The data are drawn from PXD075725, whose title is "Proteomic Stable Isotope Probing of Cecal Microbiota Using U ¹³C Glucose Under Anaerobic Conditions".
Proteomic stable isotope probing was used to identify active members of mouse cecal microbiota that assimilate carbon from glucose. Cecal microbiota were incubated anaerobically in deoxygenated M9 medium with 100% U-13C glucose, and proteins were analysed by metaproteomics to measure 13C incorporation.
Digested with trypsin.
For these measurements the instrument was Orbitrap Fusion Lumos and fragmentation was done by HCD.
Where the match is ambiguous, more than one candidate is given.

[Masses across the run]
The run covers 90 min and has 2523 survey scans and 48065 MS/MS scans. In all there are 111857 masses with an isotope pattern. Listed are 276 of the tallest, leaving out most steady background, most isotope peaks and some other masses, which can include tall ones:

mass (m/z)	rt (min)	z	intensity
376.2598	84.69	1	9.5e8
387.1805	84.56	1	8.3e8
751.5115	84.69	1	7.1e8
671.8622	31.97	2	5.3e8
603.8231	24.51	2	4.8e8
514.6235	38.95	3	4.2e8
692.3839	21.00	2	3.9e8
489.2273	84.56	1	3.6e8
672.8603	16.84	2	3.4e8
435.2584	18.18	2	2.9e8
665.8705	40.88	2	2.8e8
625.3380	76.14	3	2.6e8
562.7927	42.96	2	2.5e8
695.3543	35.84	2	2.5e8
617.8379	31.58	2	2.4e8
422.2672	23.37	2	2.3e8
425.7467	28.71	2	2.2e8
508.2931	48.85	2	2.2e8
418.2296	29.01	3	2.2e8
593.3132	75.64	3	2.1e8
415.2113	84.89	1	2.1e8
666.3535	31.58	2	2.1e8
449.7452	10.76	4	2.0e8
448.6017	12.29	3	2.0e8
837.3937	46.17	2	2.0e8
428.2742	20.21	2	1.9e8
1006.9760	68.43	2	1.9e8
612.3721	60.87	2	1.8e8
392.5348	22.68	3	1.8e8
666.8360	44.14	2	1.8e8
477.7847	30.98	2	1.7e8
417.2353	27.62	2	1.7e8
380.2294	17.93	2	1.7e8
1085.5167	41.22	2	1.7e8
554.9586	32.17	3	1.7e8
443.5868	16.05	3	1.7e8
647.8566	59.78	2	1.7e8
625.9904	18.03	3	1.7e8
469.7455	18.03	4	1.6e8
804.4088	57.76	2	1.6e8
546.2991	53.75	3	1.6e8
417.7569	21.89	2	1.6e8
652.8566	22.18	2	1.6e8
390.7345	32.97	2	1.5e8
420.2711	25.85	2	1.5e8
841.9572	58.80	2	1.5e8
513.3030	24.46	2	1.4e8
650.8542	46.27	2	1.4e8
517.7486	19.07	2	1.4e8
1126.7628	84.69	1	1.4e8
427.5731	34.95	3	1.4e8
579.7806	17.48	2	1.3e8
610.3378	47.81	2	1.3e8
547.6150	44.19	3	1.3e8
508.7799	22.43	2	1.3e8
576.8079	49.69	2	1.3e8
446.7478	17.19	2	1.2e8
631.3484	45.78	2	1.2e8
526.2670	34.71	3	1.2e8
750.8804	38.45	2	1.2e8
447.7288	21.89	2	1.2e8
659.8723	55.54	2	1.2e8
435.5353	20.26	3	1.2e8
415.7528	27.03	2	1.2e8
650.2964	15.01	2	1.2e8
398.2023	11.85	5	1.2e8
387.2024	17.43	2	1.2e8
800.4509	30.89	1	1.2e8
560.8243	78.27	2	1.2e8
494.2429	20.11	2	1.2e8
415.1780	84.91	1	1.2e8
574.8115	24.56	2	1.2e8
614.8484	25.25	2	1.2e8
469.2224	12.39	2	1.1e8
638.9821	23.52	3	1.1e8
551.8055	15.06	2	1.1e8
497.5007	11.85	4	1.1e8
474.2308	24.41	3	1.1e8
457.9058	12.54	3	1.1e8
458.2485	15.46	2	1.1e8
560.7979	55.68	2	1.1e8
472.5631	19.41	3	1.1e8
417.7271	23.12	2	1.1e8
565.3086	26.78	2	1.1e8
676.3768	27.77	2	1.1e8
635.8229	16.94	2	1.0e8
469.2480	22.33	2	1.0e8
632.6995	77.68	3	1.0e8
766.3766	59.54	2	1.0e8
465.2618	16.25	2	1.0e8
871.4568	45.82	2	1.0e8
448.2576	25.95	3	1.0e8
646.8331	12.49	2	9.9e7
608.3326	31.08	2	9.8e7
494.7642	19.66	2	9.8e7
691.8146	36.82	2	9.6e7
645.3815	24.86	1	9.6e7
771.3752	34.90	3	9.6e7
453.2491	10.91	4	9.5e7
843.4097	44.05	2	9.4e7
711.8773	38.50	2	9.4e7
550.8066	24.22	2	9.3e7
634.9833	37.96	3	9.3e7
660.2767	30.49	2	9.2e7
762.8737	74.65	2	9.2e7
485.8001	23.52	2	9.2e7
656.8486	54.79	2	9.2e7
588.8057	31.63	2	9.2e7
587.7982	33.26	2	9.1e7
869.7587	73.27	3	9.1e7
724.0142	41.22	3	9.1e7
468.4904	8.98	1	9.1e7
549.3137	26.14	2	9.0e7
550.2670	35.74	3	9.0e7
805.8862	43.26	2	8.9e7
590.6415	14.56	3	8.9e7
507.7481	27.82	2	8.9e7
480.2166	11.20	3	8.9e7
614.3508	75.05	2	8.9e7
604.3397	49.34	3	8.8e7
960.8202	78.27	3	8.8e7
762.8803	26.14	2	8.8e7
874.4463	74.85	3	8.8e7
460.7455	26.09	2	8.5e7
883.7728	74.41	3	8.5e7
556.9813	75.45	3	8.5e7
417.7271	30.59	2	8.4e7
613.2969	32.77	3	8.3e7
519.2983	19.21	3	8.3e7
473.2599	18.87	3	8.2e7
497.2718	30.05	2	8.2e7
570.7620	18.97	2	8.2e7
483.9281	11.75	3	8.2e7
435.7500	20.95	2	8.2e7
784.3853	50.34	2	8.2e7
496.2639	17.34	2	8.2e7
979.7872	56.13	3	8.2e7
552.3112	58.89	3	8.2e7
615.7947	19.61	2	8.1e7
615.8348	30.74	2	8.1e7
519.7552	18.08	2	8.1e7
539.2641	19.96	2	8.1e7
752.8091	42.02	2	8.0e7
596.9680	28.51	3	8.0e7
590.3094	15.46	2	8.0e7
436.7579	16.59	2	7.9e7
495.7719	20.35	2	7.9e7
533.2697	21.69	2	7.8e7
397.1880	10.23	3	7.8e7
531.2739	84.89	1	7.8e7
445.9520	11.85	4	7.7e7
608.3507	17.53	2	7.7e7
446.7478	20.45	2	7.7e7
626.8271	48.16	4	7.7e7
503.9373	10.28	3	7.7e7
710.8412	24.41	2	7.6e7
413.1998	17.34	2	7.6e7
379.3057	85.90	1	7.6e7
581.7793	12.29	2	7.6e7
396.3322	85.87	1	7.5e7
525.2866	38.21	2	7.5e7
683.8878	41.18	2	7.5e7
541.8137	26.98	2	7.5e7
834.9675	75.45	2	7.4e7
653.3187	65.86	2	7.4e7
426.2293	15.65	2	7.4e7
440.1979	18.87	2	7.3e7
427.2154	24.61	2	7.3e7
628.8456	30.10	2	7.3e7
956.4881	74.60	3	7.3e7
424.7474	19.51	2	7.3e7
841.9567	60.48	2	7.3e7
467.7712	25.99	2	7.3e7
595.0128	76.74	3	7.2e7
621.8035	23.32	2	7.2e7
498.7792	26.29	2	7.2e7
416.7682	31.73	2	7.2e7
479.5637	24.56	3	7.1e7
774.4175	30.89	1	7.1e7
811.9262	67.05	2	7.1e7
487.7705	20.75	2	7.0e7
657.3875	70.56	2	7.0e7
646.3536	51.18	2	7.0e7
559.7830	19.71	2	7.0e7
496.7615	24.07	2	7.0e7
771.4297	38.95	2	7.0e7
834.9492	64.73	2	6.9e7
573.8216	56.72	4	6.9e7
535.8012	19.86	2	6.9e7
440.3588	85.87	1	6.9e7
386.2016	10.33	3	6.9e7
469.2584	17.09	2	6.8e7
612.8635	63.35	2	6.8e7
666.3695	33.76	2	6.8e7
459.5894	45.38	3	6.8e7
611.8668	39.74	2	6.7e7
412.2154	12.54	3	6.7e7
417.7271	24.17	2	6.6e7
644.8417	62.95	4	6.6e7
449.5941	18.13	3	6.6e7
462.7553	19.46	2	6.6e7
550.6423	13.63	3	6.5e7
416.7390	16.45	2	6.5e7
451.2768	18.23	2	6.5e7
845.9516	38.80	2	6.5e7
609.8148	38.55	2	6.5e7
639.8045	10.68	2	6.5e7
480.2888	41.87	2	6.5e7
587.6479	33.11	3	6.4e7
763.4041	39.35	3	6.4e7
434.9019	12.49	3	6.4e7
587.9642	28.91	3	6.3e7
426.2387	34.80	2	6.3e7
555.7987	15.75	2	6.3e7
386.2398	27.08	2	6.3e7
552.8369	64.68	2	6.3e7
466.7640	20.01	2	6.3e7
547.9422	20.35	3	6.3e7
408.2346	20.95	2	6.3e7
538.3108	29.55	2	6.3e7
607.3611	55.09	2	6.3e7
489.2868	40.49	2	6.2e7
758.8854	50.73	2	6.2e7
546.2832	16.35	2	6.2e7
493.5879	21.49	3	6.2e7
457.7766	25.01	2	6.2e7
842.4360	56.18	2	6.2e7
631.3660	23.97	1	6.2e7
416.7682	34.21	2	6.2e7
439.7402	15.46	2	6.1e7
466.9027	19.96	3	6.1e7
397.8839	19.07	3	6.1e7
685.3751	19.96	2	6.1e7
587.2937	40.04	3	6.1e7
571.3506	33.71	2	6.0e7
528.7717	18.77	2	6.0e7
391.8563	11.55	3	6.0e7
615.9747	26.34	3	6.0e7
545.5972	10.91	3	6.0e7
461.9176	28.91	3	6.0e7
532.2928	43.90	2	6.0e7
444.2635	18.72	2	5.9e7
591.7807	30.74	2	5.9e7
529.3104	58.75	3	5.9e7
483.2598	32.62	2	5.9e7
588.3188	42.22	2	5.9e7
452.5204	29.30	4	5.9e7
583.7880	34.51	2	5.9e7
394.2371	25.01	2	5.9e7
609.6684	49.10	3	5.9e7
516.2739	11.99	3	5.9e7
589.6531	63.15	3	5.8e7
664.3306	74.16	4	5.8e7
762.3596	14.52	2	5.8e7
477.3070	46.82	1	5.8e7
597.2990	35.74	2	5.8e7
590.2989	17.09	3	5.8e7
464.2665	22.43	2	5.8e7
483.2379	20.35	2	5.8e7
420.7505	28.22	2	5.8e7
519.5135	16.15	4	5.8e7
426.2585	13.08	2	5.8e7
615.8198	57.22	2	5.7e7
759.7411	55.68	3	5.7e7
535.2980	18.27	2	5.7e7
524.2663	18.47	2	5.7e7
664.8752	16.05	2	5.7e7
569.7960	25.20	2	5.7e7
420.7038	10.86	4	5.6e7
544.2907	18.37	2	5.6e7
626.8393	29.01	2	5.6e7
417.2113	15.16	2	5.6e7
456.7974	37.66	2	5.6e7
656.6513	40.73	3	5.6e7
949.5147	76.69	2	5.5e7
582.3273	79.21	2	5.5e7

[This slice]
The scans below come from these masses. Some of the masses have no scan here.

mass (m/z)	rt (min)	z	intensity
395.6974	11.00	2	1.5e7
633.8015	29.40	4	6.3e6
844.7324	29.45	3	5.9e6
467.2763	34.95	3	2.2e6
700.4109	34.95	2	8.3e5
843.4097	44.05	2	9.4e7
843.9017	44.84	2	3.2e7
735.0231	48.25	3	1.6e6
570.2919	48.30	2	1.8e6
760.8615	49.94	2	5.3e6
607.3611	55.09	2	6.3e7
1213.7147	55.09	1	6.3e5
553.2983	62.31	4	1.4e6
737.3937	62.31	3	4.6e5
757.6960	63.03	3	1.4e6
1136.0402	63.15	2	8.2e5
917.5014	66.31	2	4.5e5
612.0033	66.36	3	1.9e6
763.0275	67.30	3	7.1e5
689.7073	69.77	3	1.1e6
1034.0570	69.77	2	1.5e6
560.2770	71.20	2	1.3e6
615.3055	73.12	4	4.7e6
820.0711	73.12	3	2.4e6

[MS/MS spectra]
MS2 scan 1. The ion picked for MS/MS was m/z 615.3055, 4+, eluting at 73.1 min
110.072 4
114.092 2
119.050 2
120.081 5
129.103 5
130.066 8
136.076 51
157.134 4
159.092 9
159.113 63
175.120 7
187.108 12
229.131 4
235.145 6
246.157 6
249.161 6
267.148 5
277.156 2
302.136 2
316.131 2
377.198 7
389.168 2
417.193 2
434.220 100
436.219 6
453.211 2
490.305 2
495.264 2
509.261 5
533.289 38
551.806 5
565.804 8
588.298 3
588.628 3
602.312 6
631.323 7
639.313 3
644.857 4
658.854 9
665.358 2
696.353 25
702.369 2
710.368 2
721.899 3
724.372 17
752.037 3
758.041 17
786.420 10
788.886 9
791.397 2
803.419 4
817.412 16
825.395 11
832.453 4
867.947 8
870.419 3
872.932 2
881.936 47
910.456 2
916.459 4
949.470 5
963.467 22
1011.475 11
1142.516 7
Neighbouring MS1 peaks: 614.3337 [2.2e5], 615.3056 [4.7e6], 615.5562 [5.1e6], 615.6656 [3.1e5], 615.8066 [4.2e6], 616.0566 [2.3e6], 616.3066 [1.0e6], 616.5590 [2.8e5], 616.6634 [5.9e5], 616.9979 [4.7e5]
Fragment matches: y1 +R (175.120), y2 +A (246.157), y3 +M (377.198), y4 +G (434.220), y5 +V (533.289), y5(2+) (267.148), y6 +Y (696.353), y7 +E (825.395), y8 +W (1011.475), y9 +M (1142.516), y15(2+) (910.456), y19(3+) (758.041), b2 +SV (187.108), b3 +D (302.136), b4 +S (389.168), b6 +IH (639.313), b11(2+) (602.312), b12(2+) +I (658.854), b13(2+) +M (724.372), b14(2+) +W (817.412), b15(2+) +E (881.936), b15(3+) (588.298), b16(2+) +Y (963.467), y2-NH3 (229.131), y4-NH3 (417.193), b15-H2O(2+) (872.932), a2 (159.113), int. WE (316.131), int. DSIH (453.211), imm H (110.072), imm Y (136.076), imm W (159.092), b15(3+) isotope (588.628)
Peptide call: SVDSIHKELGHIMWEYVGMAR
P(correct): 99%

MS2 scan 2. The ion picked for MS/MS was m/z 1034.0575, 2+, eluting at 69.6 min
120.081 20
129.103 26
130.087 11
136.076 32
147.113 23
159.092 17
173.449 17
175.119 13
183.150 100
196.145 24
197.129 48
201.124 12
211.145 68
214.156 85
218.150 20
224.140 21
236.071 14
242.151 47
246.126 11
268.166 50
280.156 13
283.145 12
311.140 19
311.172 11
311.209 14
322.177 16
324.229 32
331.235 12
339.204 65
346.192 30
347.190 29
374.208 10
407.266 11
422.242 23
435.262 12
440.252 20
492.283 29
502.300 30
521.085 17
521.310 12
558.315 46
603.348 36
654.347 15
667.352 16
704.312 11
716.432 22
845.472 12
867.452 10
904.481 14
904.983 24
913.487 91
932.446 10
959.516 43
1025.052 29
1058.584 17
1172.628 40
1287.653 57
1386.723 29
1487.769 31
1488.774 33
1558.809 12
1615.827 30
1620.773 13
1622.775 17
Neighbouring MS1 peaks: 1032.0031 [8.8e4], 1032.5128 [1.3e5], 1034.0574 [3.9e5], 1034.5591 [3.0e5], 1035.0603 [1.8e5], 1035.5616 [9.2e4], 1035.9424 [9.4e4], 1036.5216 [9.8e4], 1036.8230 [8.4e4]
Fragment matches: y1 +K (147.113), y2 +A (218.150), y3 +L (331.235), y5 +GN (502.300), y6 +T (603.348), y7 +L (716.432), y8 +E (845.472), y9 +N (959.516), y10 +V (1058.584), y11 +N (1172.628), y12 +D (1287.653), y13 +V (1386.723), y14 +T (1487.769), y15 +A (1558.809), y16 +G (1615.827), y18(2+) +PI (913.487), b2 +QL (242.151), b3 +P (339.204), y1-H2O (129.103), y1-NH3 (130.087), y2-NH3 (201.124), y18-H2O(2+) (904.481), y18-NH3(2+) (904.983), b2-H2O (224.140), b3-NH3 (322.177), b4-NH3 (435.262), b5-NH3 (492.283), a2 (214.156), a3 (311.209), parent-H2O(2+) (1025.052), int. LP-CO (183.150), int. LP (211.145), int. PIG (268.166), int. LPI (324.229), int. PIGAT (440.252), y14 isotope (1488.774)
Peptide call: QLPIGATVDNVNELTGNLAK
P(correct): 99%

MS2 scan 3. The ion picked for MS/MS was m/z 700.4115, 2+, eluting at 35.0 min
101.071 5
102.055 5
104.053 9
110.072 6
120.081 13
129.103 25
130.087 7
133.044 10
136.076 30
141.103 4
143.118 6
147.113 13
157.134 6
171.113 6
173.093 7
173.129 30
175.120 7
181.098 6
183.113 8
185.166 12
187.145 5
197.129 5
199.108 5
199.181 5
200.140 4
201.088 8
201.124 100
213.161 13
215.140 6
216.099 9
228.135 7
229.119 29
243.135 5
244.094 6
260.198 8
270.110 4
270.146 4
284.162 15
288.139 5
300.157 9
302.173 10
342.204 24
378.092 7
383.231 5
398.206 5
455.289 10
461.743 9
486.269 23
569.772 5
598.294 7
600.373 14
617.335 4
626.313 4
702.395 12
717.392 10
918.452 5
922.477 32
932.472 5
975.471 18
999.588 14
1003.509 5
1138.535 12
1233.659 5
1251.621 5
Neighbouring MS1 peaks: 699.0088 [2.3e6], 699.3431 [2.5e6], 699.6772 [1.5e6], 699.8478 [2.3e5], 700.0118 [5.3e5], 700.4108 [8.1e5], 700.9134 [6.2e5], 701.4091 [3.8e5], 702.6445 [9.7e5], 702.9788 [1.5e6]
Fragment matches: y1 +K (147.113), y2 +L (260.198), y5 +PKD (600.373), y9 (999.588), b2 +SL (201.124), b3 +T (302.173), y1-H2O (129.103), y1-NH3 (130.087), b2-H2O (183.113), b3-H2O (284.162), b4-H2O (383.231), a2 (173.129), imm Q (101.071)
Peptide call: SLTVSAQLPKDLK
P(correct): 99%
Likely interfering peptide: DLAENTSILYGGSC[Carbamidomethyl]KPGNAK (3+), giving b2 (229.119), b3 (300.157), y5 (486.269), y9 (918.452), y10 (975.471), y11 (1138.535), y12 (1251.621)

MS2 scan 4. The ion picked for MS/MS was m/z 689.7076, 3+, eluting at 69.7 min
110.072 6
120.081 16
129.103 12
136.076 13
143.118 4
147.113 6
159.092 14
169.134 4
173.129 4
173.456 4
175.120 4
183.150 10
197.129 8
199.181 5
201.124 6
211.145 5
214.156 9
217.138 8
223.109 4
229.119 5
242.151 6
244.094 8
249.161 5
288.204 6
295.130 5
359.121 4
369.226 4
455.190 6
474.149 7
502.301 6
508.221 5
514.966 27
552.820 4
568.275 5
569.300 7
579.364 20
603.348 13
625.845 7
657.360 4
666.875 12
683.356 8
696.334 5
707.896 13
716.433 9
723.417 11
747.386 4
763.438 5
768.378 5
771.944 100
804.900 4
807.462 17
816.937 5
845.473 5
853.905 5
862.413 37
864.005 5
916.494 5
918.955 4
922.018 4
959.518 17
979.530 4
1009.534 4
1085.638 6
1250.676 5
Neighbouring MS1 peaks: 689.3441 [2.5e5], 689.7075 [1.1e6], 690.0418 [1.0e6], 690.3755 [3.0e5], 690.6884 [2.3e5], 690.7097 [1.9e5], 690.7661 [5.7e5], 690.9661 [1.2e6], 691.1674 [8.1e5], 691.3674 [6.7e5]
Same neutral mass as scan 2, in a different charge state and at about the same time. Shared peaks include scan 2's b2, y1, y5, y6, y7, y8 and y9.
Fragment matches: y1 +K (147.113), y5 (502.301), y6 +T (603.348), y7 +L (716.433), y8 +E (845.473), y9 +N (959.518), b2 +QL (242.151), b10 (1009.534), y1-H2O (129.103), y2-NH3 (201.124), b8-NH3 (763.438), a2 (214.156)
Peptide call: QLPIGATVDNVNELTGNLAK
P(correct): 90%

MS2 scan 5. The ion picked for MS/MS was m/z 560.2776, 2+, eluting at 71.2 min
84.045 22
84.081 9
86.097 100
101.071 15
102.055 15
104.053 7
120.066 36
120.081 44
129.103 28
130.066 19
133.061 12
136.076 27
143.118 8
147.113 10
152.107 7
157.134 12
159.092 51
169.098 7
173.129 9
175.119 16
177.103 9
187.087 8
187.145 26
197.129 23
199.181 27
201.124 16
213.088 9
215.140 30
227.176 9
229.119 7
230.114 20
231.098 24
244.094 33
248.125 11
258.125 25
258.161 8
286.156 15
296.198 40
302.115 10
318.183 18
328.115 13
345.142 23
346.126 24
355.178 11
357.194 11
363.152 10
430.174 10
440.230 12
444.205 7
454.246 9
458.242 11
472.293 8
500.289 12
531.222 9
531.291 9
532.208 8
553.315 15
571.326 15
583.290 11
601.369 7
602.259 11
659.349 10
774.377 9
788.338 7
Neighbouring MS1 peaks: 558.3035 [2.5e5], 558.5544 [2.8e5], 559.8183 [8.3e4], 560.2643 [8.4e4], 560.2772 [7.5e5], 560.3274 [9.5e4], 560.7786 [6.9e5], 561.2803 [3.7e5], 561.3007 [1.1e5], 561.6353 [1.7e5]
Fragment matches: y1 +T (120.066), y2 +Q (248.125), y3 +D (363.152), b2 +LT (215.140), b4 +VW (500.289), b5 +A (571.326), y1-H2O (102.055), y2-H2O (230.114), y2-NH3 (231.098), y3-H2O (345.142), y3-NH3 (346.126), y4-H2O (531.222), y4-NH3 (532.208), y5-H2O (602.259), y6-H2O (788.338), b2-H2O (197.129), b3-H2O (296.198), b5-H2O (553.315), a2 (187.145), a4 (472.293), int. TV-CO (173.129), int. TV (201.124), int. DQ (244.094), int. WA (258.125), int. VW-CO (258.161), int. VW (286.156), int. WD (302.115), int. VWA (357.194), int. WDQ (430.174), int. WAW (444.205), int. TVWA (458.242), imm Q-NH3 (84.045), imm L/I (86.097), imm Q (101.071), imm W (159.092)
Peptide call: LTVWAWDQT
P(correct): 99%

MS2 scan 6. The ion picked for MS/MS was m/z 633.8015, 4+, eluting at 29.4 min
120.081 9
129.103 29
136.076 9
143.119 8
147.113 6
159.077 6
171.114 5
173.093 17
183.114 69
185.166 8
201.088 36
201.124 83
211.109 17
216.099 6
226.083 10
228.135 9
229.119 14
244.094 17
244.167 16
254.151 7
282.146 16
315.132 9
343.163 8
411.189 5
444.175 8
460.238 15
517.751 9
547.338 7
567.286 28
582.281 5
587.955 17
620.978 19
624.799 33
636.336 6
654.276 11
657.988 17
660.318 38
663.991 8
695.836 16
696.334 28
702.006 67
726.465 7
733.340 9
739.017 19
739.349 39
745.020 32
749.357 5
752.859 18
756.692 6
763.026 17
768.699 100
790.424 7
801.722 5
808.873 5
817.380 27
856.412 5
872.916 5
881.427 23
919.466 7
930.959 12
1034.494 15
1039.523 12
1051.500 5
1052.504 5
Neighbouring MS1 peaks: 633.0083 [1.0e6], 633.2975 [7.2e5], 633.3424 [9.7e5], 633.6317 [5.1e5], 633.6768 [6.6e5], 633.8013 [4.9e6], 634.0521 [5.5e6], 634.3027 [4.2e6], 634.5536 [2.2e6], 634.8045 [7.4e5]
Fragment matches: y1 +K (147.113), y2 +P (244.167), y4 +RF (547.338), y6 +NE (790.424), y7 +E (919.466), y7(2+) (460.238), y8 +D (1034.494), y8(2+) (517.751), y9(2+) +V (567.286), y10(2+) +D (624.799), y11(2+) +A (660.318), y12(2+) +A (695.836), y13(2+) +N (752.859), y14(2+) +E (817.380), y15(2+) +K (881.427), y15(3+) (587.955), y16(2+) +V (930.959), y16(3+) (620.978), y17(3+) +E (663.991), y18(2+) +N (1052.504), y18(3+) (702.006), y19(3+) +E (745.020), y20(3+) +A (768.699), y21(3+) +V (801.722), b2 +EV (229.119), y1-H2O (129.103), y14-NH3(2+) (808.873), y15-NH3(2+) (872.916), b2-H2O (211.109), b3-H2O (282.146), b4-H2O (411.189), b6-H2O (654.276), a2 (201.124), int. VA-CO (143.119), int. VA (171.114), int. AE-CO (173.093), int. AE (201.088), int. EN-CO (216.099), int. EN-H2O (226.083), int. EN (244.094), int. AEN (315.132), int. NEV (343.163), int. AENE (444.175), imm F (120.081)
Peptide call: EVAENEVKENAADVDENERFPK
P(correct): 99%

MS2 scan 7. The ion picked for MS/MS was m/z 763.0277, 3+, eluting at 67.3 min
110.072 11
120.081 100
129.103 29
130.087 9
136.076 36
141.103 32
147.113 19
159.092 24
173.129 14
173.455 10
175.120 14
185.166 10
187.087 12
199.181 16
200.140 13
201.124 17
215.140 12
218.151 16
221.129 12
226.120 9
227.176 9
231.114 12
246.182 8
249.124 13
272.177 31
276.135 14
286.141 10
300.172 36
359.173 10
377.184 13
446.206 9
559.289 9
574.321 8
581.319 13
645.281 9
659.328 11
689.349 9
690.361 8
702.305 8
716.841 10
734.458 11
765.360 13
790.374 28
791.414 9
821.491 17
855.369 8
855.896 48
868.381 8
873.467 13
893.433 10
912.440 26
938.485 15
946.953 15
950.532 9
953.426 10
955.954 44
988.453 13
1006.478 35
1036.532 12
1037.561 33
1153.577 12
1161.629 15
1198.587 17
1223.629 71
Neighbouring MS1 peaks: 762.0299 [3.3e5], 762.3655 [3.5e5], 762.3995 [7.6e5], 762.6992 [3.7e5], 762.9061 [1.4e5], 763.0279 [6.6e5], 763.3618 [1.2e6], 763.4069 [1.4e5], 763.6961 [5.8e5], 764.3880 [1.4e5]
Fragment matches: y1 +K (147.113), y2 +A (218.151), y6 (690.361), y7 +T (791.414), y8 +F (938.485), y10 +SQ (1153.577), b15(2+) (855.896), y1-H2O (129.103), y1-NH3 (130.087), y2-H2O (200.140), y2-NH3 (201.124), int. AGP (226.120), int. QFT-H2O (359.173), int. QFT (377.184), imm H (110.072), imm F (120.081), imm Y (136.076)
Peptide call: HNFYAGPSIM[Oxidation]SQFTIEETAK
P(correct): 90%

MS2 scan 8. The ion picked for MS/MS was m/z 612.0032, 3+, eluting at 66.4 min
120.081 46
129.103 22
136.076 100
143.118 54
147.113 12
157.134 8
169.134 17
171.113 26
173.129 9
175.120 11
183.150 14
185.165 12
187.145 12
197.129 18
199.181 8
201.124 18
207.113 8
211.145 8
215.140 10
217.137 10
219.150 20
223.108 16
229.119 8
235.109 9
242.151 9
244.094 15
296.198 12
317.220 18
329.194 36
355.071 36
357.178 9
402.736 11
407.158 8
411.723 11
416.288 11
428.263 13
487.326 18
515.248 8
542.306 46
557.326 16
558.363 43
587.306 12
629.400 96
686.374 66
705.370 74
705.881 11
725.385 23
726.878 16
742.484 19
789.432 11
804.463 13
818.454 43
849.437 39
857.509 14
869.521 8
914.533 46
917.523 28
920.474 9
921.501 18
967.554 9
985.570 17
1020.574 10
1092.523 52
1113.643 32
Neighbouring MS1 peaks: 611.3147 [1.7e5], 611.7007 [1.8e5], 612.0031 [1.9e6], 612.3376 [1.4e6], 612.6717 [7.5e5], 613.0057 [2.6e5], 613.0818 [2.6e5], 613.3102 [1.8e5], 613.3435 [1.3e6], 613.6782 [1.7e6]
Fragment matches: y1 +K (147.113), y3 +GL (317.220), y4 +V (416.288), y5 +A (487.326), y6 +A (558.363), y7 +A (629.400), y8 +I (742.484), y9 +D (857.509), y10 +G (914.533), y11 +A (985.570), b5 (587.306), b6 +V (686.374), b7 +Y (849.437), b8 +A (920.474), b10 +GD (1092.523), y1-H2O (129.103), y11-H2O (967.554), int. AAV (242.151), int. AGD (244.094), int. AGDI (357.178), int. YAGD (407.158), imm Y (136.076)
Peptide call: KEISEVYAGDIAAAVGLK
P(correct): 99%

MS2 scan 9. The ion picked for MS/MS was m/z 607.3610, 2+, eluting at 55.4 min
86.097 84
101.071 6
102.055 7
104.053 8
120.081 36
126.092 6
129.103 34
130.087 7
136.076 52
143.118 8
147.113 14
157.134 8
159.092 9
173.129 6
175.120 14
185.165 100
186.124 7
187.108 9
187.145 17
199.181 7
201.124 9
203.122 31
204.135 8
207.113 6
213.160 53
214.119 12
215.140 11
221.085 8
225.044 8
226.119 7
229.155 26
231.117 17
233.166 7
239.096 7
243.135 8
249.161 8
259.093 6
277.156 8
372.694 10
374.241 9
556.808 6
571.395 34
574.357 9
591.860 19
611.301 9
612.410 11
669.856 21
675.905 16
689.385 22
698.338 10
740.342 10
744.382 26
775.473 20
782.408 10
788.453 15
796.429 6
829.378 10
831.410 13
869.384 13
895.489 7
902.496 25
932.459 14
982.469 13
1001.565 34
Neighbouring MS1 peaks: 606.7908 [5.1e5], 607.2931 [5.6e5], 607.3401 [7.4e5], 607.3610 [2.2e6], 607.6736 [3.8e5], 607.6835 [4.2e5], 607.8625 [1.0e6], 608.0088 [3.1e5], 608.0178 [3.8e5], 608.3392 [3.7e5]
Fragment matches: y1 +K (147.113), y2 +G (204.135), y4 +GL (374.241), y6 +SL (574.357), y7 +D (689.385), y8 +V (788.453), y9 +N (902.496), y10 +V (1001.565), b2 +LV (213.160), y1-H2O (129.103), y1-NH3 (130.087), y2-H2O (186.124), y2-NH3 (187.108), a2 (185.165), imm L/I (86.097)
Peptide call: LVVNVDSLGLGK
P(correct): 99%

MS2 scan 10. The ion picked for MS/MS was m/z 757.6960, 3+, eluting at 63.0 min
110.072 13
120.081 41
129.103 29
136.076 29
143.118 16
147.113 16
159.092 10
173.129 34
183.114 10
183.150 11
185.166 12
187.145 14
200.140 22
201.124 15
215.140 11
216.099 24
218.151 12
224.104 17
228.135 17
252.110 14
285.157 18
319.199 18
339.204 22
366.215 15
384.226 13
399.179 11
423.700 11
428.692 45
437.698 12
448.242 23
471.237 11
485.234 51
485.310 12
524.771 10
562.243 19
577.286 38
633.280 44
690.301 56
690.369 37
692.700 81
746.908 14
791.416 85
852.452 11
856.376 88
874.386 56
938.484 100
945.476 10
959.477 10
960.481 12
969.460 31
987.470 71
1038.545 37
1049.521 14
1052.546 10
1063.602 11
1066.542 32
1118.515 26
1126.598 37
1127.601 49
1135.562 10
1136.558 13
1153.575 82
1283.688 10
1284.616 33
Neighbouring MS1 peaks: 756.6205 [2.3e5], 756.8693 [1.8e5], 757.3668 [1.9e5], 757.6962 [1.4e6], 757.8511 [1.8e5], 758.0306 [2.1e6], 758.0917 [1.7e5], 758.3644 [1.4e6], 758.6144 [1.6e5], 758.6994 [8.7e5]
Compared with scan 7, the neutral mass is about 16.00 Da lighter. Shared peaks include scan 7's y1, y2, y6, y7, y8 and y10.
Fragment matches: y1 +K (147.113), y2 +A (218.151), y3 +T (319.199), y4 +E (448.242), y5 +E (577.286), y6 +I (690.369), y7 +T (791.416), y8 +F (938.484), y9 +Q (1066.542), y10 +S (1153.575), y11 +M (1284.616), b2 +HN (252.110), b3 +F (399.179), b4 +Y (562.243), b5 +A (633.280), b6 +G (690.301), b8 +PS (874.386), b8(2+) (437.698), b9 +I (987.470), b10 +M (1118.515), y1-H2O (129.103), y2-H2O (200.140), y2-NH3 (201.124), y9-NH3 (1049.521), y9-H2O(2+) (524.771), y10-H2O (1135.562), y10-NH3 (1136.558), b8-H2O (856.376), b8-H2O(2+) (428.692), b9-H2O (969.460), b9-H2O(2+) (485.234), a9 (959.477), int. TI-CO (187.145), int. TI (215.140), int. SQ (216.099), imm H (110.072), imm F (120.081), imm Y (136.076), a9 isotope (960.481)
Peptide call: HNFYAGPSIMSQFTIEETAK
P(correct): 99%

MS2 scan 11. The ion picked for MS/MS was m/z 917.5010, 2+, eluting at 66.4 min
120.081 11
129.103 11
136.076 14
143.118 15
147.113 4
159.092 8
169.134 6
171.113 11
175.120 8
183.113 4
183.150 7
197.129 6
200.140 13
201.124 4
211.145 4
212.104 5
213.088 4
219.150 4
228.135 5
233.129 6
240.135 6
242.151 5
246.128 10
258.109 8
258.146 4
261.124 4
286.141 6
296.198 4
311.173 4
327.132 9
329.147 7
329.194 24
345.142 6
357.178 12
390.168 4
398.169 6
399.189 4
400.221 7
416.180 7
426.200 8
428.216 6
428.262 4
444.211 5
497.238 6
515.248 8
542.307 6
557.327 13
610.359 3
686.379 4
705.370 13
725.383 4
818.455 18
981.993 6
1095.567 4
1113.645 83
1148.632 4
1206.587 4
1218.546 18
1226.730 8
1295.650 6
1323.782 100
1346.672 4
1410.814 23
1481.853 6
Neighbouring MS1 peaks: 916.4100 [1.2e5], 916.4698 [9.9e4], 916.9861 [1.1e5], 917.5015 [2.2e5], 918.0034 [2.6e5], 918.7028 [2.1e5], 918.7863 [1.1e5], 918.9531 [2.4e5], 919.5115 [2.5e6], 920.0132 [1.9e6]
Fragment matches: nothing assigned
Peptide call: not identified

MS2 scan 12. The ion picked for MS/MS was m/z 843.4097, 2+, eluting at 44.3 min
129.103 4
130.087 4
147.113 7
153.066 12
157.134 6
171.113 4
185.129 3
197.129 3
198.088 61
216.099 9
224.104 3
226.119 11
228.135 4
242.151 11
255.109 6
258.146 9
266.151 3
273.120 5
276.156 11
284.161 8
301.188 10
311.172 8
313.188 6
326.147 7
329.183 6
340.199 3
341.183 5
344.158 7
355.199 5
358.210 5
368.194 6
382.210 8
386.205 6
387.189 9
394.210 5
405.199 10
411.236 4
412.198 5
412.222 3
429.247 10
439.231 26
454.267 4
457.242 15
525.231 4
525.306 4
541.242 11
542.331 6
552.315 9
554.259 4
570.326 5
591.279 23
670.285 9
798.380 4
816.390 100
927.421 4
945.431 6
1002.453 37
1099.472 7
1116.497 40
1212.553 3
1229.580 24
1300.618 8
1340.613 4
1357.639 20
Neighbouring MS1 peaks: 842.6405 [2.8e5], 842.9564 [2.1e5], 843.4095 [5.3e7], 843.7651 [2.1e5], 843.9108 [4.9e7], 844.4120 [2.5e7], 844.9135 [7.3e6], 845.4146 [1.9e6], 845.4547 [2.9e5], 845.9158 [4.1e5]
Fragment matches: y1 +K (147.113), y2 +E (276.156), y3 +E (405.199), y4 +W (591.279), y6 +PQ (816.390), y7 +E (945.431), y8 +G (1002.453), y9 +N (1116.497), y10 +L (1229.580), y11 +A (1300.618), y12 +G (1357.639), b3 +GSA (216.099), b4 +L (329.183), b5 +G (386.205), b6 +A (457.242), b7 +L (570.326), y1-H2O (129.103), y1-NH3 (130.087), y2-H2O (258.146), y3-H2O (387.189), y6-H2O (798.380), y7-H2O (927.421), y9-NH3 (1099.472), y10-NH3 (1212.553), y12-NH3 (1340.613), b3-H2O (198.088), b4-H2O (311.172), b5-H2O (368.194), b6-H2O (439.231), b7-H2O (552.315), a4 (301.188), a5 (358.210), a6 (429.247), a7 (542.331), int. AL-CO (157.134), int. LG (171.113), int. AL (185.129), int. PQ (226.119), int. LN (228.135), int. ALG (242.151), int. ALGA (313.188), int. PQW (412.198), int. EPQW (541.242), int. PQWEE (670.285)
Peptide call: GSALGALNGEPQWEEK
P(correct): 99%

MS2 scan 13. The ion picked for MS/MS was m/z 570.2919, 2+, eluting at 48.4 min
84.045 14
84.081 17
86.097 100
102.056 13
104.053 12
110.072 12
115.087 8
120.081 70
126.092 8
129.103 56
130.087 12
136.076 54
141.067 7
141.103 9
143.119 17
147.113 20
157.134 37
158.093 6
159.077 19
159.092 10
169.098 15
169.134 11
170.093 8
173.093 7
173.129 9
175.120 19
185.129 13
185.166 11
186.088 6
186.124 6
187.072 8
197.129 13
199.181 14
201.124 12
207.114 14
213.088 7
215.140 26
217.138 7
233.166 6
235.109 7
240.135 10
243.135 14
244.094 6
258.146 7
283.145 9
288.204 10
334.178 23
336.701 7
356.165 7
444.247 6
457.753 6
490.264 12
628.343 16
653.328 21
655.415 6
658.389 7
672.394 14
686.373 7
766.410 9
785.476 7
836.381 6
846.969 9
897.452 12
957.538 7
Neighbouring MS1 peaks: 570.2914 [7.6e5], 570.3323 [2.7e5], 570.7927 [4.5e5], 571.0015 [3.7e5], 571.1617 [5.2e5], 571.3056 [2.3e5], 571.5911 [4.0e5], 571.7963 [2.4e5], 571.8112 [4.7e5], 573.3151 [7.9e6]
Fragment matches: y1 +R (175.120), y4 +SLD (490.264), y5 +Y (653.328), y6 +L (766.410), y7 +M (897.452), b2 +EI (243.135), y1-NH3 (158.093), b3-H2O (356.165), a1 (102.056), a2 (215.140), imm E-H2O (84.045), imm L/I (86.097), imm M (104.053), imm Y (136.076)
Peptide call: EIMLYSLDR
P(correct): 85%

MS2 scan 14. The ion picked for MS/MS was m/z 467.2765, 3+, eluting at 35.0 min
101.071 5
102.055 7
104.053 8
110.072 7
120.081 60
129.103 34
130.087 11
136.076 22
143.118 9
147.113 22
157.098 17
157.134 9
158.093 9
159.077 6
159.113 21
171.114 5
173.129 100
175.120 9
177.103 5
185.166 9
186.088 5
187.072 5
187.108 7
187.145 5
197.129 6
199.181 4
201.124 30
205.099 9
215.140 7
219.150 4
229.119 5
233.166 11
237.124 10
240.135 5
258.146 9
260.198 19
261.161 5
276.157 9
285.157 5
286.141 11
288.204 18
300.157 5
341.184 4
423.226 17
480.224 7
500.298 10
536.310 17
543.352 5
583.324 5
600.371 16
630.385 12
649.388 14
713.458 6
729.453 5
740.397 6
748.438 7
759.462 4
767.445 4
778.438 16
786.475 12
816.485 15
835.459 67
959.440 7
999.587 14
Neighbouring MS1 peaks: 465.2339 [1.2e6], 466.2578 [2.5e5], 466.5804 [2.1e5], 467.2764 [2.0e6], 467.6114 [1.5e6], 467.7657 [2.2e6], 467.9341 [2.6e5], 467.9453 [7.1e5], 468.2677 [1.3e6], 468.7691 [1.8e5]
The same neutral mass as scan 3, at another charge and at about the same time. The peaks in common include scan 3's b2, y1, y2, y5 and y9.
Fragment matches: y1 +K (147.113), y2 +L (260.198), y5 +PKD (600.371), y6 +L (713.458), y9 +SAQ (999.587), y9(2+) (500.298), b2 +SL (201.124), y1-H2O (129.103), y1-NH3 (130.087), a2 (173.129), int. VSA-H2O (240.135), int. VSA (258.146), int. PKD (341.184), imm Q (101.071)
Peptide call: SLTVSAQLPKDLK
P(correct): 99%
Likely interfering peptide: VGEILFEK (2+), giving b2 (157.098), y2 (276.157), b3 (286.141), y3 (423.226), y4 (536.310), y6 (778.438), y7 (835.459)

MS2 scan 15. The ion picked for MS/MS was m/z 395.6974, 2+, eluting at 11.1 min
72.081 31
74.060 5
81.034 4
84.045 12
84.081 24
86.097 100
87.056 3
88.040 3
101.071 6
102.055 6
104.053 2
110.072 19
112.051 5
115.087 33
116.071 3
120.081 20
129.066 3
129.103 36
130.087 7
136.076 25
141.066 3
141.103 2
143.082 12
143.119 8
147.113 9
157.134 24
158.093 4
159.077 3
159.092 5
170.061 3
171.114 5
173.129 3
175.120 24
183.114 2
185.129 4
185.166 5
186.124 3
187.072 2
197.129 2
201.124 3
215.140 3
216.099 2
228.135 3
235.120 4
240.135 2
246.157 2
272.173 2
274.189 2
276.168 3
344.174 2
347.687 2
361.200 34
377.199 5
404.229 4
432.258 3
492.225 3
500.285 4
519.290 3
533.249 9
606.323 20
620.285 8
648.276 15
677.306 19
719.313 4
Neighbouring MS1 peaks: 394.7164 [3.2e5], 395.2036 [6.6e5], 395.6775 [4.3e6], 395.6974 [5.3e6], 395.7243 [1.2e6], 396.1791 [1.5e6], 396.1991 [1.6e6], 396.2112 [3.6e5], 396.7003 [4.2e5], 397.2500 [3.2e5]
Fragment matches: y1 +R (175.120), y2 +A (246.157), y3 +M (377.199), y4 +D (492.225), y6 +GA (620.285), y7 +G (677.306), b2 +LG (171.114), b3 +G (228.135), y1-NH3 (158.093), a2 (143.119), imm L/I (86.097), imm D (88.040), imm M (104.053)
Peptide call: LGGADMAR
P(correct): 99%

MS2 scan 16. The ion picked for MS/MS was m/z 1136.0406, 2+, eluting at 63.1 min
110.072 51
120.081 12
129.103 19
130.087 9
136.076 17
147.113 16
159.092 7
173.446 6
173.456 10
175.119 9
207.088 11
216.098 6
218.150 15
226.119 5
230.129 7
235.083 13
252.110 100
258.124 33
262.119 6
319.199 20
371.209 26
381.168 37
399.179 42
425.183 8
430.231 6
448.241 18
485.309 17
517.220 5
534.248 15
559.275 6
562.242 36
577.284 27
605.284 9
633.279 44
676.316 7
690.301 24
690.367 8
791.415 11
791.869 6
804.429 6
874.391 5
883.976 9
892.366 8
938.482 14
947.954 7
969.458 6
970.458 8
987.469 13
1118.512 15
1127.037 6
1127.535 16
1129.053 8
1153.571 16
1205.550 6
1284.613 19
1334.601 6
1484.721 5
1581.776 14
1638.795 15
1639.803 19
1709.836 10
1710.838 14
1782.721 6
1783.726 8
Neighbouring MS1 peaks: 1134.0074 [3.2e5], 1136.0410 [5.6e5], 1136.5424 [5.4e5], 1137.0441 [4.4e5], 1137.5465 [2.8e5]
The same neutral mass as scan 10, in a different charge state and at about the same time. Recurring here: that scan's y3, y4, y5, y6, y7, y8, y10 and y11.
Fragment matches: y1 +K (147.113), y2 +A (218.150), y3 +T (319.199), y4 +E (448.241), y5 +E (577.284), y6 +I (690.367), y7 +T (791.415), y8 +F (938.482), y10 +SQ (1153.571), y11 +M (1284.613), y13 +SI (1484.721), y14 +P (1581.776), y15 +G (1638.795), y16 +A (1709.836), b2 +HN (252.110), b3 +F (399.179), b4 +Y (562.242), b5 +A (633.279), b6 +G (690.301), b8 +PS (874.391), b9 +I (987.469), b10 +M (1118.512), b11 +S (1205.550), y1-H2O (129.103), y1-NH3 (130.087), y4-H2O (430.231), y5-H2O (559.275), b2-NH3 (235.083), b3-H2O (381.168), b9-H2O (969.458), a4 (534.248), a5 (605.284), parent-H2O(2+) (1127.037), parent-NH3(2+) (1127.535), int. SQ (216.098), int. AGP (226.119), int. NF (262.119), int. NFY (425.183), imm H (110.072), imm F (120.081), imm Y (136.076), y15 isotope (1639.803), y16 isotope (1710.838)
Peptide call: HNFYAGPSIMSQFTIEETAK
P(correct): 99%

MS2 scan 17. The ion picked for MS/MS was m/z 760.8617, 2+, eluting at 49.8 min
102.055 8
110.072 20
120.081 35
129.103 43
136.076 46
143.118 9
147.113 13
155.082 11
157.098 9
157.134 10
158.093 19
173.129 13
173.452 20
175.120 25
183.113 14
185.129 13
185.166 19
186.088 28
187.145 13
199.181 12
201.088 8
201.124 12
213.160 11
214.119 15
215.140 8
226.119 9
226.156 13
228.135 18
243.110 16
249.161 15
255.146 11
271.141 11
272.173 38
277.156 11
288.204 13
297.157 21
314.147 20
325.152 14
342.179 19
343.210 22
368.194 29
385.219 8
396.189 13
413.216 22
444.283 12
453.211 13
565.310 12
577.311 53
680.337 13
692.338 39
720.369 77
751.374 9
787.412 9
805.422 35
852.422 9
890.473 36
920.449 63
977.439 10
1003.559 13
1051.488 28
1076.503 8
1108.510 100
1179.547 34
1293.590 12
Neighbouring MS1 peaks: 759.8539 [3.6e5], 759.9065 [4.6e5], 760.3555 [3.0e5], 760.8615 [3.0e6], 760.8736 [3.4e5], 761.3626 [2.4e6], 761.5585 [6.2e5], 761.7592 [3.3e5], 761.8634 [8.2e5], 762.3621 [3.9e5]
Fragment matches: y1 +R (175.120), y2 +P (272.173), y3 +A (343.210), y5 +SF (577.311), y6 +D (692.338), y7 +I (805.422), y8 +D (920.449), y9 +M (1051.488), y10 +G (1108.510), y11 +A (1179.547), y12 +N (1293.590), b3 +AGV (228.135), b4 +N (342.179), b5 +A (413.216), y1-NH3 (158.093), y2-NH3 (255.146), y7-H2O (787.412), b4-NH3 (325.152), b5-NH3 (396.189), b6-NH3 (453.211), a5 (385.219), int. GV-CO (129.103), int. GV (157.098), int. NA (186.088), int. VN (214.119), int. NAG (243.110), int. GVN (271.141), imm F (120.081)
Peptide call: AGVNAGMDIDSFAPR
P(correct): 99%

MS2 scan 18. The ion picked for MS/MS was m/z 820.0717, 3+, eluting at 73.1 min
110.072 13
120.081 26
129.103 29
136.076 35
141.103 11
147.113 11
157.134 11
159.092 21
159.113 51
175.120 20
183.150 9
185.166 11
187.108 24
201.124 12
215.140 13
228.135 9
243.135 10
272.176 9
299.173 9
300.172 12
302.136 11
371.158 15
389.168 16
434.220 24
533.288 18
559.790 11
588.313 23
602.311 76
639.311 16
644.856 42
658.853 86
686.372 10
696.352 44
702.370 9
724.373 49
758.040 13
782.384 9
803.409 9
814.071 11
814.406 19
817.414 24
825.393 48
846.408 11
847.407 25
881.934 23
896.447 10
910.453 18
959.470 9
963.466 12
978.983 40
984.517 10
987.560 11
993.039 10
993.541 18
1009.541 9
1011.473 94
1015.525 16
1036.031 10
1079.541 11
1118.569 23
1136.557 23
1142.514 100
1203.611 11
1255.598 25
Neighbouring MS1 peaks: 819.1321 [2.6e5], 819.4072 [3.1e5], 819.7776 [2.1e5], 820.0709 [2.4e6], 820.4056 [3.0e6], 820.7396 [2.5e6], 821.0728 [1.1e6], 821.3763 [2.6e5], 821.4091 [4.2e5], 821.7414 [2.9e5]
Same neutral mass as scan 1, in a different charge state and at about the same time. The peaks in common include that scan's y4, y5, y6, y7, y8, y9, y15(2+) and y19(3+).
Fragment matches: y1 +R (175.120), y4 +GMA (434.220), y5 +V (533.288), y6 +Y (696.352), y7 +E (825.393), y8 +W (1011.473), y9 +M (1142.514), y10 +I (1255.598), y14(2+) (846.408), y15(2+) +K (910.453), y16(2+) +H (978.983), y19(2+) +DSI (1136.557), y19(3+) (758.040), b2 +SV (187.108), b3 +D (302.136), b4 +S (389.168), b6 +IH (639.311), b8 +KE (896.447), b9 +L (1009.541), b11 +GH (1203.611), b11(2+) (602.311), b12(2+) +I (658.853), b13(2+) +M (724.373), b14(2+) +W (817.414), b15(2+) +E (881.934), b16(2+) +Y (963.466), b4-H2O (371.158), a2 (159.113), parent-H2O(3+) (814.071), int. SI (201.124), int. EL-CO (215.140), int. EL (243.135), imm H (110.072), imm Y (136.076), imm W (159.092), parent-H2O(3+) isotope (814.406)
Peptide call: SVDSIHKELGHIMWEYVGMAR
P(correct): 99%

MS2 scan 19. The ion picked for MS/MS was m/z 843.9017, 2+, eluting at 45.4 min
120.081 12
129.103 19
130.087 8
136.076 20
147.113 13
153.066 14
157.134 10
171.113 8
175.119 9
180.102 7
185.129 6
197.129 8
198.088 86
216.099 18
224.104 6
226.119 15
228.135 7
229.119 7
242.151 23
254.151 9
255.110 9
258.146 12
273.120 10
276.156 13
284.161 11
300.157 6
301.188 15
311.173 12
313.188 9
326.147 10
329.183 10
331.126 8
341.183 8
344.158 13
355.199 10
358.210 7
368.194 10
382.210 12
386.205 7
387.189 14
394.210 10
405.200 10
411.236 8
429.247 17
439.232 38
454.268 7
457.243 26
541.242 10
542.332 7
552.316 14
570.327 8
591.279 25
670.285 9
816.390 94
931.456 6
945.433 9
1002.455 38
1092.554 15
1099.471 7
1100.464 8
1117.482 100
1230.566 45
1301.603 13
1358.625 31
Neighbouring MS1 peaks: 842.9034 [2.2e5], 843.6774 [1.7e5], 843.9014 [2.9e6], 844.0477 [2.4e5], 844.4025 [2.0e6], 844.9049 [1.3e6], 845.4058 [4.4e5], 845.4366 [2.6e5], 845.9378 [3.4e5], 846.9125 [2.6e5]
Against scan 12, the neutral mass is about 0.98 Da heavier. The peaks in common include scan 12's b7, y1, y2, y3, y4, y6, y7 and y8. Shifted by that mass: scan 12's y9 to 1117.482, y10 to 1230.566, y11 to 1301.603, y12 to 1358.625.
Fragment matches: y1 +K (147.113), y2 +E (276.156), y3 +E (405.200), y4 +W (591.279), y6 +PQ (816.390), y7 +E (945.433), y8 +G (1002.455), y9 +N[Deamidated] (1117.482), y10 +L (1230.566), y11 +A (1301.603), y12 +G (1358.625), b3 +GSA (216.099), b4 +L (329.183), b5 +G (386.205), b6 +A (457.243), b7 +L (570.327), y1-H2O (129.103), y1-NH3 (130.087), y2-H2O (258.146), y3-H2O (387.189), y9-H2O (1099.471), y9-NH3 (1100.464), b3-H2O (198.088), b4-H2O (311.173), b5-H2O (368.194), b6-H2O (439.232), b7-H2O (552.316), a4 (301.188), a5 (358.210), a6 (429.247), a7 (542.332), int. AL-CO (157.134), int. LG (171.113), int. AL (185.129), int. PQ (226.119), int. LN[Deamidated] (229.119), int. ALG (242.151), int. ALN[Deamidated] (300.157), int. ALGA (313.188), int. EPQW (541.242), int. PQWEE (670.285)
Peptide call: GSALGALN[Deamidated]GEPQWEEK
P(correct): 99%

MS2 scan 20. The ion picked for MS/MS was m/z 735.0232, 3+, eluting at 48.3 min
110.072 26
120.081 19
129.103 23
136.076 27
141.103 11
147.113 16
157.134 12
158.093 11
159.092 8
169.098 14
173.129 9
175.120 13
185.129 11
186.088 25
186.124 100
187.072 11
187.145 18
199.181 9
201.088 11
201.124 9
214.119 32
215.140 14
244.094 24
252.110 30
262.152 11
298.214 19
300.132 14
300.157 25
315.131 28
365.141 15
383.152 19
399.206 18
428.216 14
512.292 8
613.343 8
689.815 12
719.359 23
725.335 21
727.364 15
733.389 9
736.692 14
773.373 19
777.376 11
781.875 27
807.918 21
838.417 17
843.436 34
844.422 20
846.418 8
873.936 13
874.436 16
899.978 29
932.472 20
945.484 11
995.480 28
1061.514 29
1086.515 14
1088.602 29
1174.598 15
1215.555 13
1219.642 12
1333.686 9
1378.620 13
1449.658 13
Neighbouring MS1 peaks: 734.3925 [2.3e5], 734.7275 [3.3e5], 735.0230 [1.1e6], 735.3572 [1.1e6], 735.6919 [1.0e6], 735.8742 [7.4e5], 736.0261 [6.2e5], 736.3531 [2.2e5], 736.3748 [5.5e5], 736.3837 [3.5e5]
Fragment matches: y1 +R (175.120), y2 +S (262.152), y4 +LH (512.292), y5 +T (613.343), y6 +C[Carbamidomethyl] (773.373), y9 +NQA (1086.515), y10 +E (1215.555), y11 +Y (1378.620), y11(2+) (689.815), y12 +A (1449.658), y12(2+) (725.335), y13(2+) +L (781.875), y14(2+) +I (838.417), y15(2+) +A (873.936), y17(2+) +NE (995.480), b2 +NV (214.119), y1-NH3 (158.093), a2 (186.124), int. AIL (298.214), int. NEA (315.131), int. NEAI (428.216), imm H (110.072), imm Y (136.076), y15(2+) isotope (874.436)
Peptide call: NVNEAILAYENQAC[Carbamidomethyl]TLHSR
P(correct): 99%

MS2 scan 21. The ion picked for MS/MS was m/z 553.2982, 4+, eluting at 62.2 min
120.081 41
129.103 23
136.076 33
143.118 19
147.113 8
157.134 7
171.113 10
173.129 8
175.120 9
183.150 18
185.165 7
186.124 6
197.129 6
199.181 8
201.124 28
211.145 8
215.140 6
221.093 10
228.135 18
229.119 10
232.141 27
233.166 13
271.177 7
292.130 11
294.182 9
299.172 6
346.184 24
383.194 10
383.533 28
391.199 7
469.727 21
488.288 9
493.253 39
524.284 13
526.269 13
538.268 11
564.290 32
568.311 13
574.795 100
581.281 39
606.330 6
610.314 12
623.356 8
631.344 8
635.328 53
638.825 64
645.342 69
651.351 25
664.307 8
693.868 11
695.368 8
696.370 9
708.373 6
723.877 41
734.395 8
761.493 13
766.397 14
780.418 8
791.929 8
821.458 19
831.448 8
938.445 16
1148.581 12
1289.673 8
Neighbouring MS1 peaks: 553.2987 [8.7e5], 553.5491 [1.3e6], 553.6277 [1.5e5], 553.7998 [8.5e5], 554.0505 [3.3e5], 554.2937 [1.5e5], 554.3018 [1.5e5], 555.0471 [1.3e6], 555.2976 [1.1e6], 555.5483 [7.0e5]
Fragment matches: y1 +R (175.120), y2 +G (232.141), y5 +PHD (581.281), y7 +GK (766.397), y9 +GD (938.445), y9(2+) (469.727), y10(2+) +L (526.269), y11 +P (1148.581), y11(2+) (574.795), y11(3+) (383.533), y12(2+) +A (610.314), y13(2+) +G (638.825), y14(2+) +I (695.368), y15(2+) +G (723.877), y16(2+) +I (780.418), b2 +YG (221.093), b3 +A (292.130), b4 +V (391.199), b5 +F (538.268), b6 +L (651.351), b8 +IG (821.458), y6-H2O(2+) (346.184), a6 (623.356), int. AV-CO (143.118), int. AV (171.113), int. PL-CO (183.150), int. GK (186.124), int. PL (211.145), int. GAV (228.135), int. GIGA (299.172), int. PLGD (383.194), int. PLGDGK (568.311), imm F (120.081), imm Y (136.076)
Peptide call: YGAVFLIGIGAPLGDGKPHDGR
P(correct): 99%

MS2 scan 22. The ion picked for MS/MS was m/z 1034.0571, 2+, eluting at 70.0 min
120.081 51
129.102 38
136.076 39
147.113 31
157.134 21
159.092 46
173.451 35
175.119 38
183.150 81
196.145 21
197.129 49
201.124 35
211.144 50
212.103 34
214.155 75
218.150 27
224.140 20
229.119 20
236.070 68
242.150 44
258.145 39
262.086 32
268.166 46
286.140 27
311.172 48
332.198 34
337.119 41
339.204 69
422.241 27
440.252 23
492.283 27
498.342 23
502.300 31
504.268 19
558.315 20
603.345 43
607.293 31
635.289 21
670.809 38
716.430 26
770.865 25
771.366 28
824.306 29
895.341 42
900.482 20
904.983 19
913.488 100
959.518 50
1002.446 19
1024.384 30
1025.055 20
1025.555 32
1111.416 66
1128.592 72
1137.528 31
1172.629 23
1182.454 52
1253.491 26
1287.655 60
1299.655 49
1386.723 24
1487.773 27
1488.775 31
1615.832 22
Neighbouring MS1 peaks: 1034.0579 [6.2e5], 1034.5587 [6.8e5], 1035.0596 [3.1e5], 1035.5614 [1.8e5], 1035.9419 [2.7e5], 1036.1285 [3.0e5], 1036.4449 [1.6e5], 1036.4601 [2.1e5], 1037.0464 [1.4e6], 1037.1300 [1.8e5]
Same precursor as scan 2 and at about the same time. Shared peaks include that scan's y7, y9, y11, y12, y13, y14, y16 and y18(2+).
Fragment matches: y1 +K (147.113), y2 +A (218.150), y5 +GNL (502.300), y6 +T (603.345), y7 +L (716.430), y9 +NE (959.518), y11 +NV (1172.629), y12 +D (1287.655), y13 +V (1386.723), y14 +T (1487.773), y16 +GA (1615.832), y18(2+) +PI (913.488), b2 +QL (242.150), b3 +P (339.204), y1-H2O (129.102), y2-NH3 (201.124), y18-NH3(2+) (904.983), b2-H2O (224.140), b5-NH3 (492.283), a2 (214.155), parent-H2O(2+) (1025.055), parent-NH3(2+) (1025.555), int. PIG (268.166), int. PIGAT (440.252), y14 isotope (1488.775)
Peptide call: QLPIGATVDNVNELTGNLAK
P(correct): 99%

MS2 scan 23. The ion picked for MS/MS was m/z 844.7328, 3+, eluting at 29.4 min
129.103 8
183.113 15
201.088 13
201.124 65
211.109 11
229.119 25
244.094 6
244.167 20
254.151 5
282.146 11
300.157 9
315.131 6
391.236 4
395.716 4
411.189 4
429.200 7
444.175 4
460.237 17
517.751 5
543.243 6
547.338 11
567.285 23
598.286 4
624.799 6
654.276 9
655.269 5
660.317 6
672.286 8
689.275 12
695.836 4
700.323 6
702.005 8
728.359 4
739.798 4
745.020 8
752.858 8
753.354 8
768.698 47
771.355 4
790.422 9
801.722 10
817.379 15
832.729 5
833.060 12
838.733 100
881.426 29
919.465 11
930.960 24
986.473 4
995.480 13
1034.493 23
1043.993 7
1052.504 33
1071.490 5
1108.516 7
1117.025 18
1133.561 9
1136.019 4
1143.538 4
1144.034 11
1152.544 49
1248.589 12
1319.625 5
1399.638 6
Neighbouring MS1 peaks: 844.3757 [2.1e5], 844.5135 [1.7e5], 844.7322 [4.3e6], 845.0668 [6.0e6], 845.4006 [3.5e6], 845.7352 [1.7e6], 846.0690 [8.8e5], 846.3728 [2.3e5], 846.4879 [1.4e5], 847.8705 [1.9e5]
The same neutral mass as scan 6, at another charge and at about the same time. Shared peaks include that scan's y13(2+), y14(2+), y15(2+), y16(2+), y18(2+), y19(3+), y20(3+) and y21(3+).
Fragment matches: y2 +PK (244.167), y3 +F (391.236), y4 +R (547.338), y6 +NE (790.422), y6(2+) (395.716), y7 +E (919.465), y7(2+) (460.237), y8 +D (1034.493), y8(2+) (517.751), y9 +V (1133.561), y9(2+) (567.285), y10 +D (1248.589), y10(2+) (624.799), y11 +A (1319.625), y11(2+) (660.317), y12(2+) +A (695.836), y13(2+) +N (752.858), y14(2+) +E (817.379), y15(2+) +K (881.426), y16(2+) +V (930.960), y17(2+) +E (995.480), y18(2+) +N (1052.504), y19(2+) +E (1117.025), y19(3+) (745.020), y20(2+) +A (1152.544), y20(3+) (768.698), y21(3+) +V (801.722), b2 +EV (229.119), b3 +A (300.157), b4 +E (429.200), b5 +N (543.243), b6 +E (672.286), b7 +V (771.355), b13 (1399.638), b13(2+) (700.323), b19(2+) (1071.490), y1-H2O (129.103), y17-H2O(2+) (986.473), y18-NH3(2+) (1043.993), y19-NH3(2+) (1108.516), y20-H2O(2+) (1143.538), y20-NH3(2+) (1144.034), b2-H2O (211.109), b3-H2O (282.146), b4-H2O (411.189), b6-H2O (654.276), b11-H2O(2+) (598.286), b20-H2O(2+) (1136.019), a2 (201.124), parent-H2O(3+) (838.733), int. AE (201.088), int. EN (244.094), int. AEN (315.131), int. AENE (444.175), y13(2+) isotope (753.354)
Peptide call: EVAENEVKENAADVDENERFPK
P(correct): 99%

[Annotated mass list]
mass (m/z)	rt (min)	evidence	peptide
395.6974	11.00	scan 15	LGGADMAR
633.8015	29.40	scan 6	EVAENEVKENAADVDENERFPK
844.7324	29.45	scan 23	EVAENEVKENAADVDENERFPK
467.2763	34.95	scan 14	SLTVSAQLPKDLK
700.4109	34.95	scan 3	SLTVSAQLPKDLK
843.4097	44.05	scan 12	GSALGALNGEPQWEEK
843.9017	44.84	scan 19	GSALGALN[Deamidated]GEPQWEEK
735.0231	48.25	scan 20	NVNEAILAYENQAC[Carbamidomethyl]TLHSR
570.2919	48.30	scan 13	EIMLYSLDR
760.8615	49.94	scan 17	AGVNAGMDIDSFAPR
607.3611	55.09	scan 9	LVVNVDSLGLGK
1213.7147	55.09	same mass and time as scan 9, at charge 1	LVVNVDSLGLGK
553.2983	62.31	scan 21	YGAVFLIGIGAPLGDGKPHDGR
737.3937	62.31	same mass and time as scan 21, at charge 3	YGAVFLIGIGAPLGDGKPHDGR
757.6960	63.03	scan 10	HNFYAGPSIMSQFTIEETAK
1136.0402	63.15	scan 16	HNFYAGPSIMSQFTIEETAK
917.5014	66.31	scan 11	unknown
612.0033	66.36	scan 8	KEISEVYAGDIAAAVGLK
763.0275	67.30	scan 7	HNFYAGPSIM[Oxidation]SQFTIEETAK
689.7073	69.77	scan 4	QLPIGATVDNVNELTGNLAK
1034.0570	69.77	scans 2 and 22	QLPIGATVDNVNELTGNLAK
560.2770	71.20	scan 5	LTVWAWDQT
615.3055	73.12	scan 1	SVDSIHKELGHIMWEYVGMAR
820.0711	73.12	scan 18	SVDSIHKELGHIMWEYVGMAR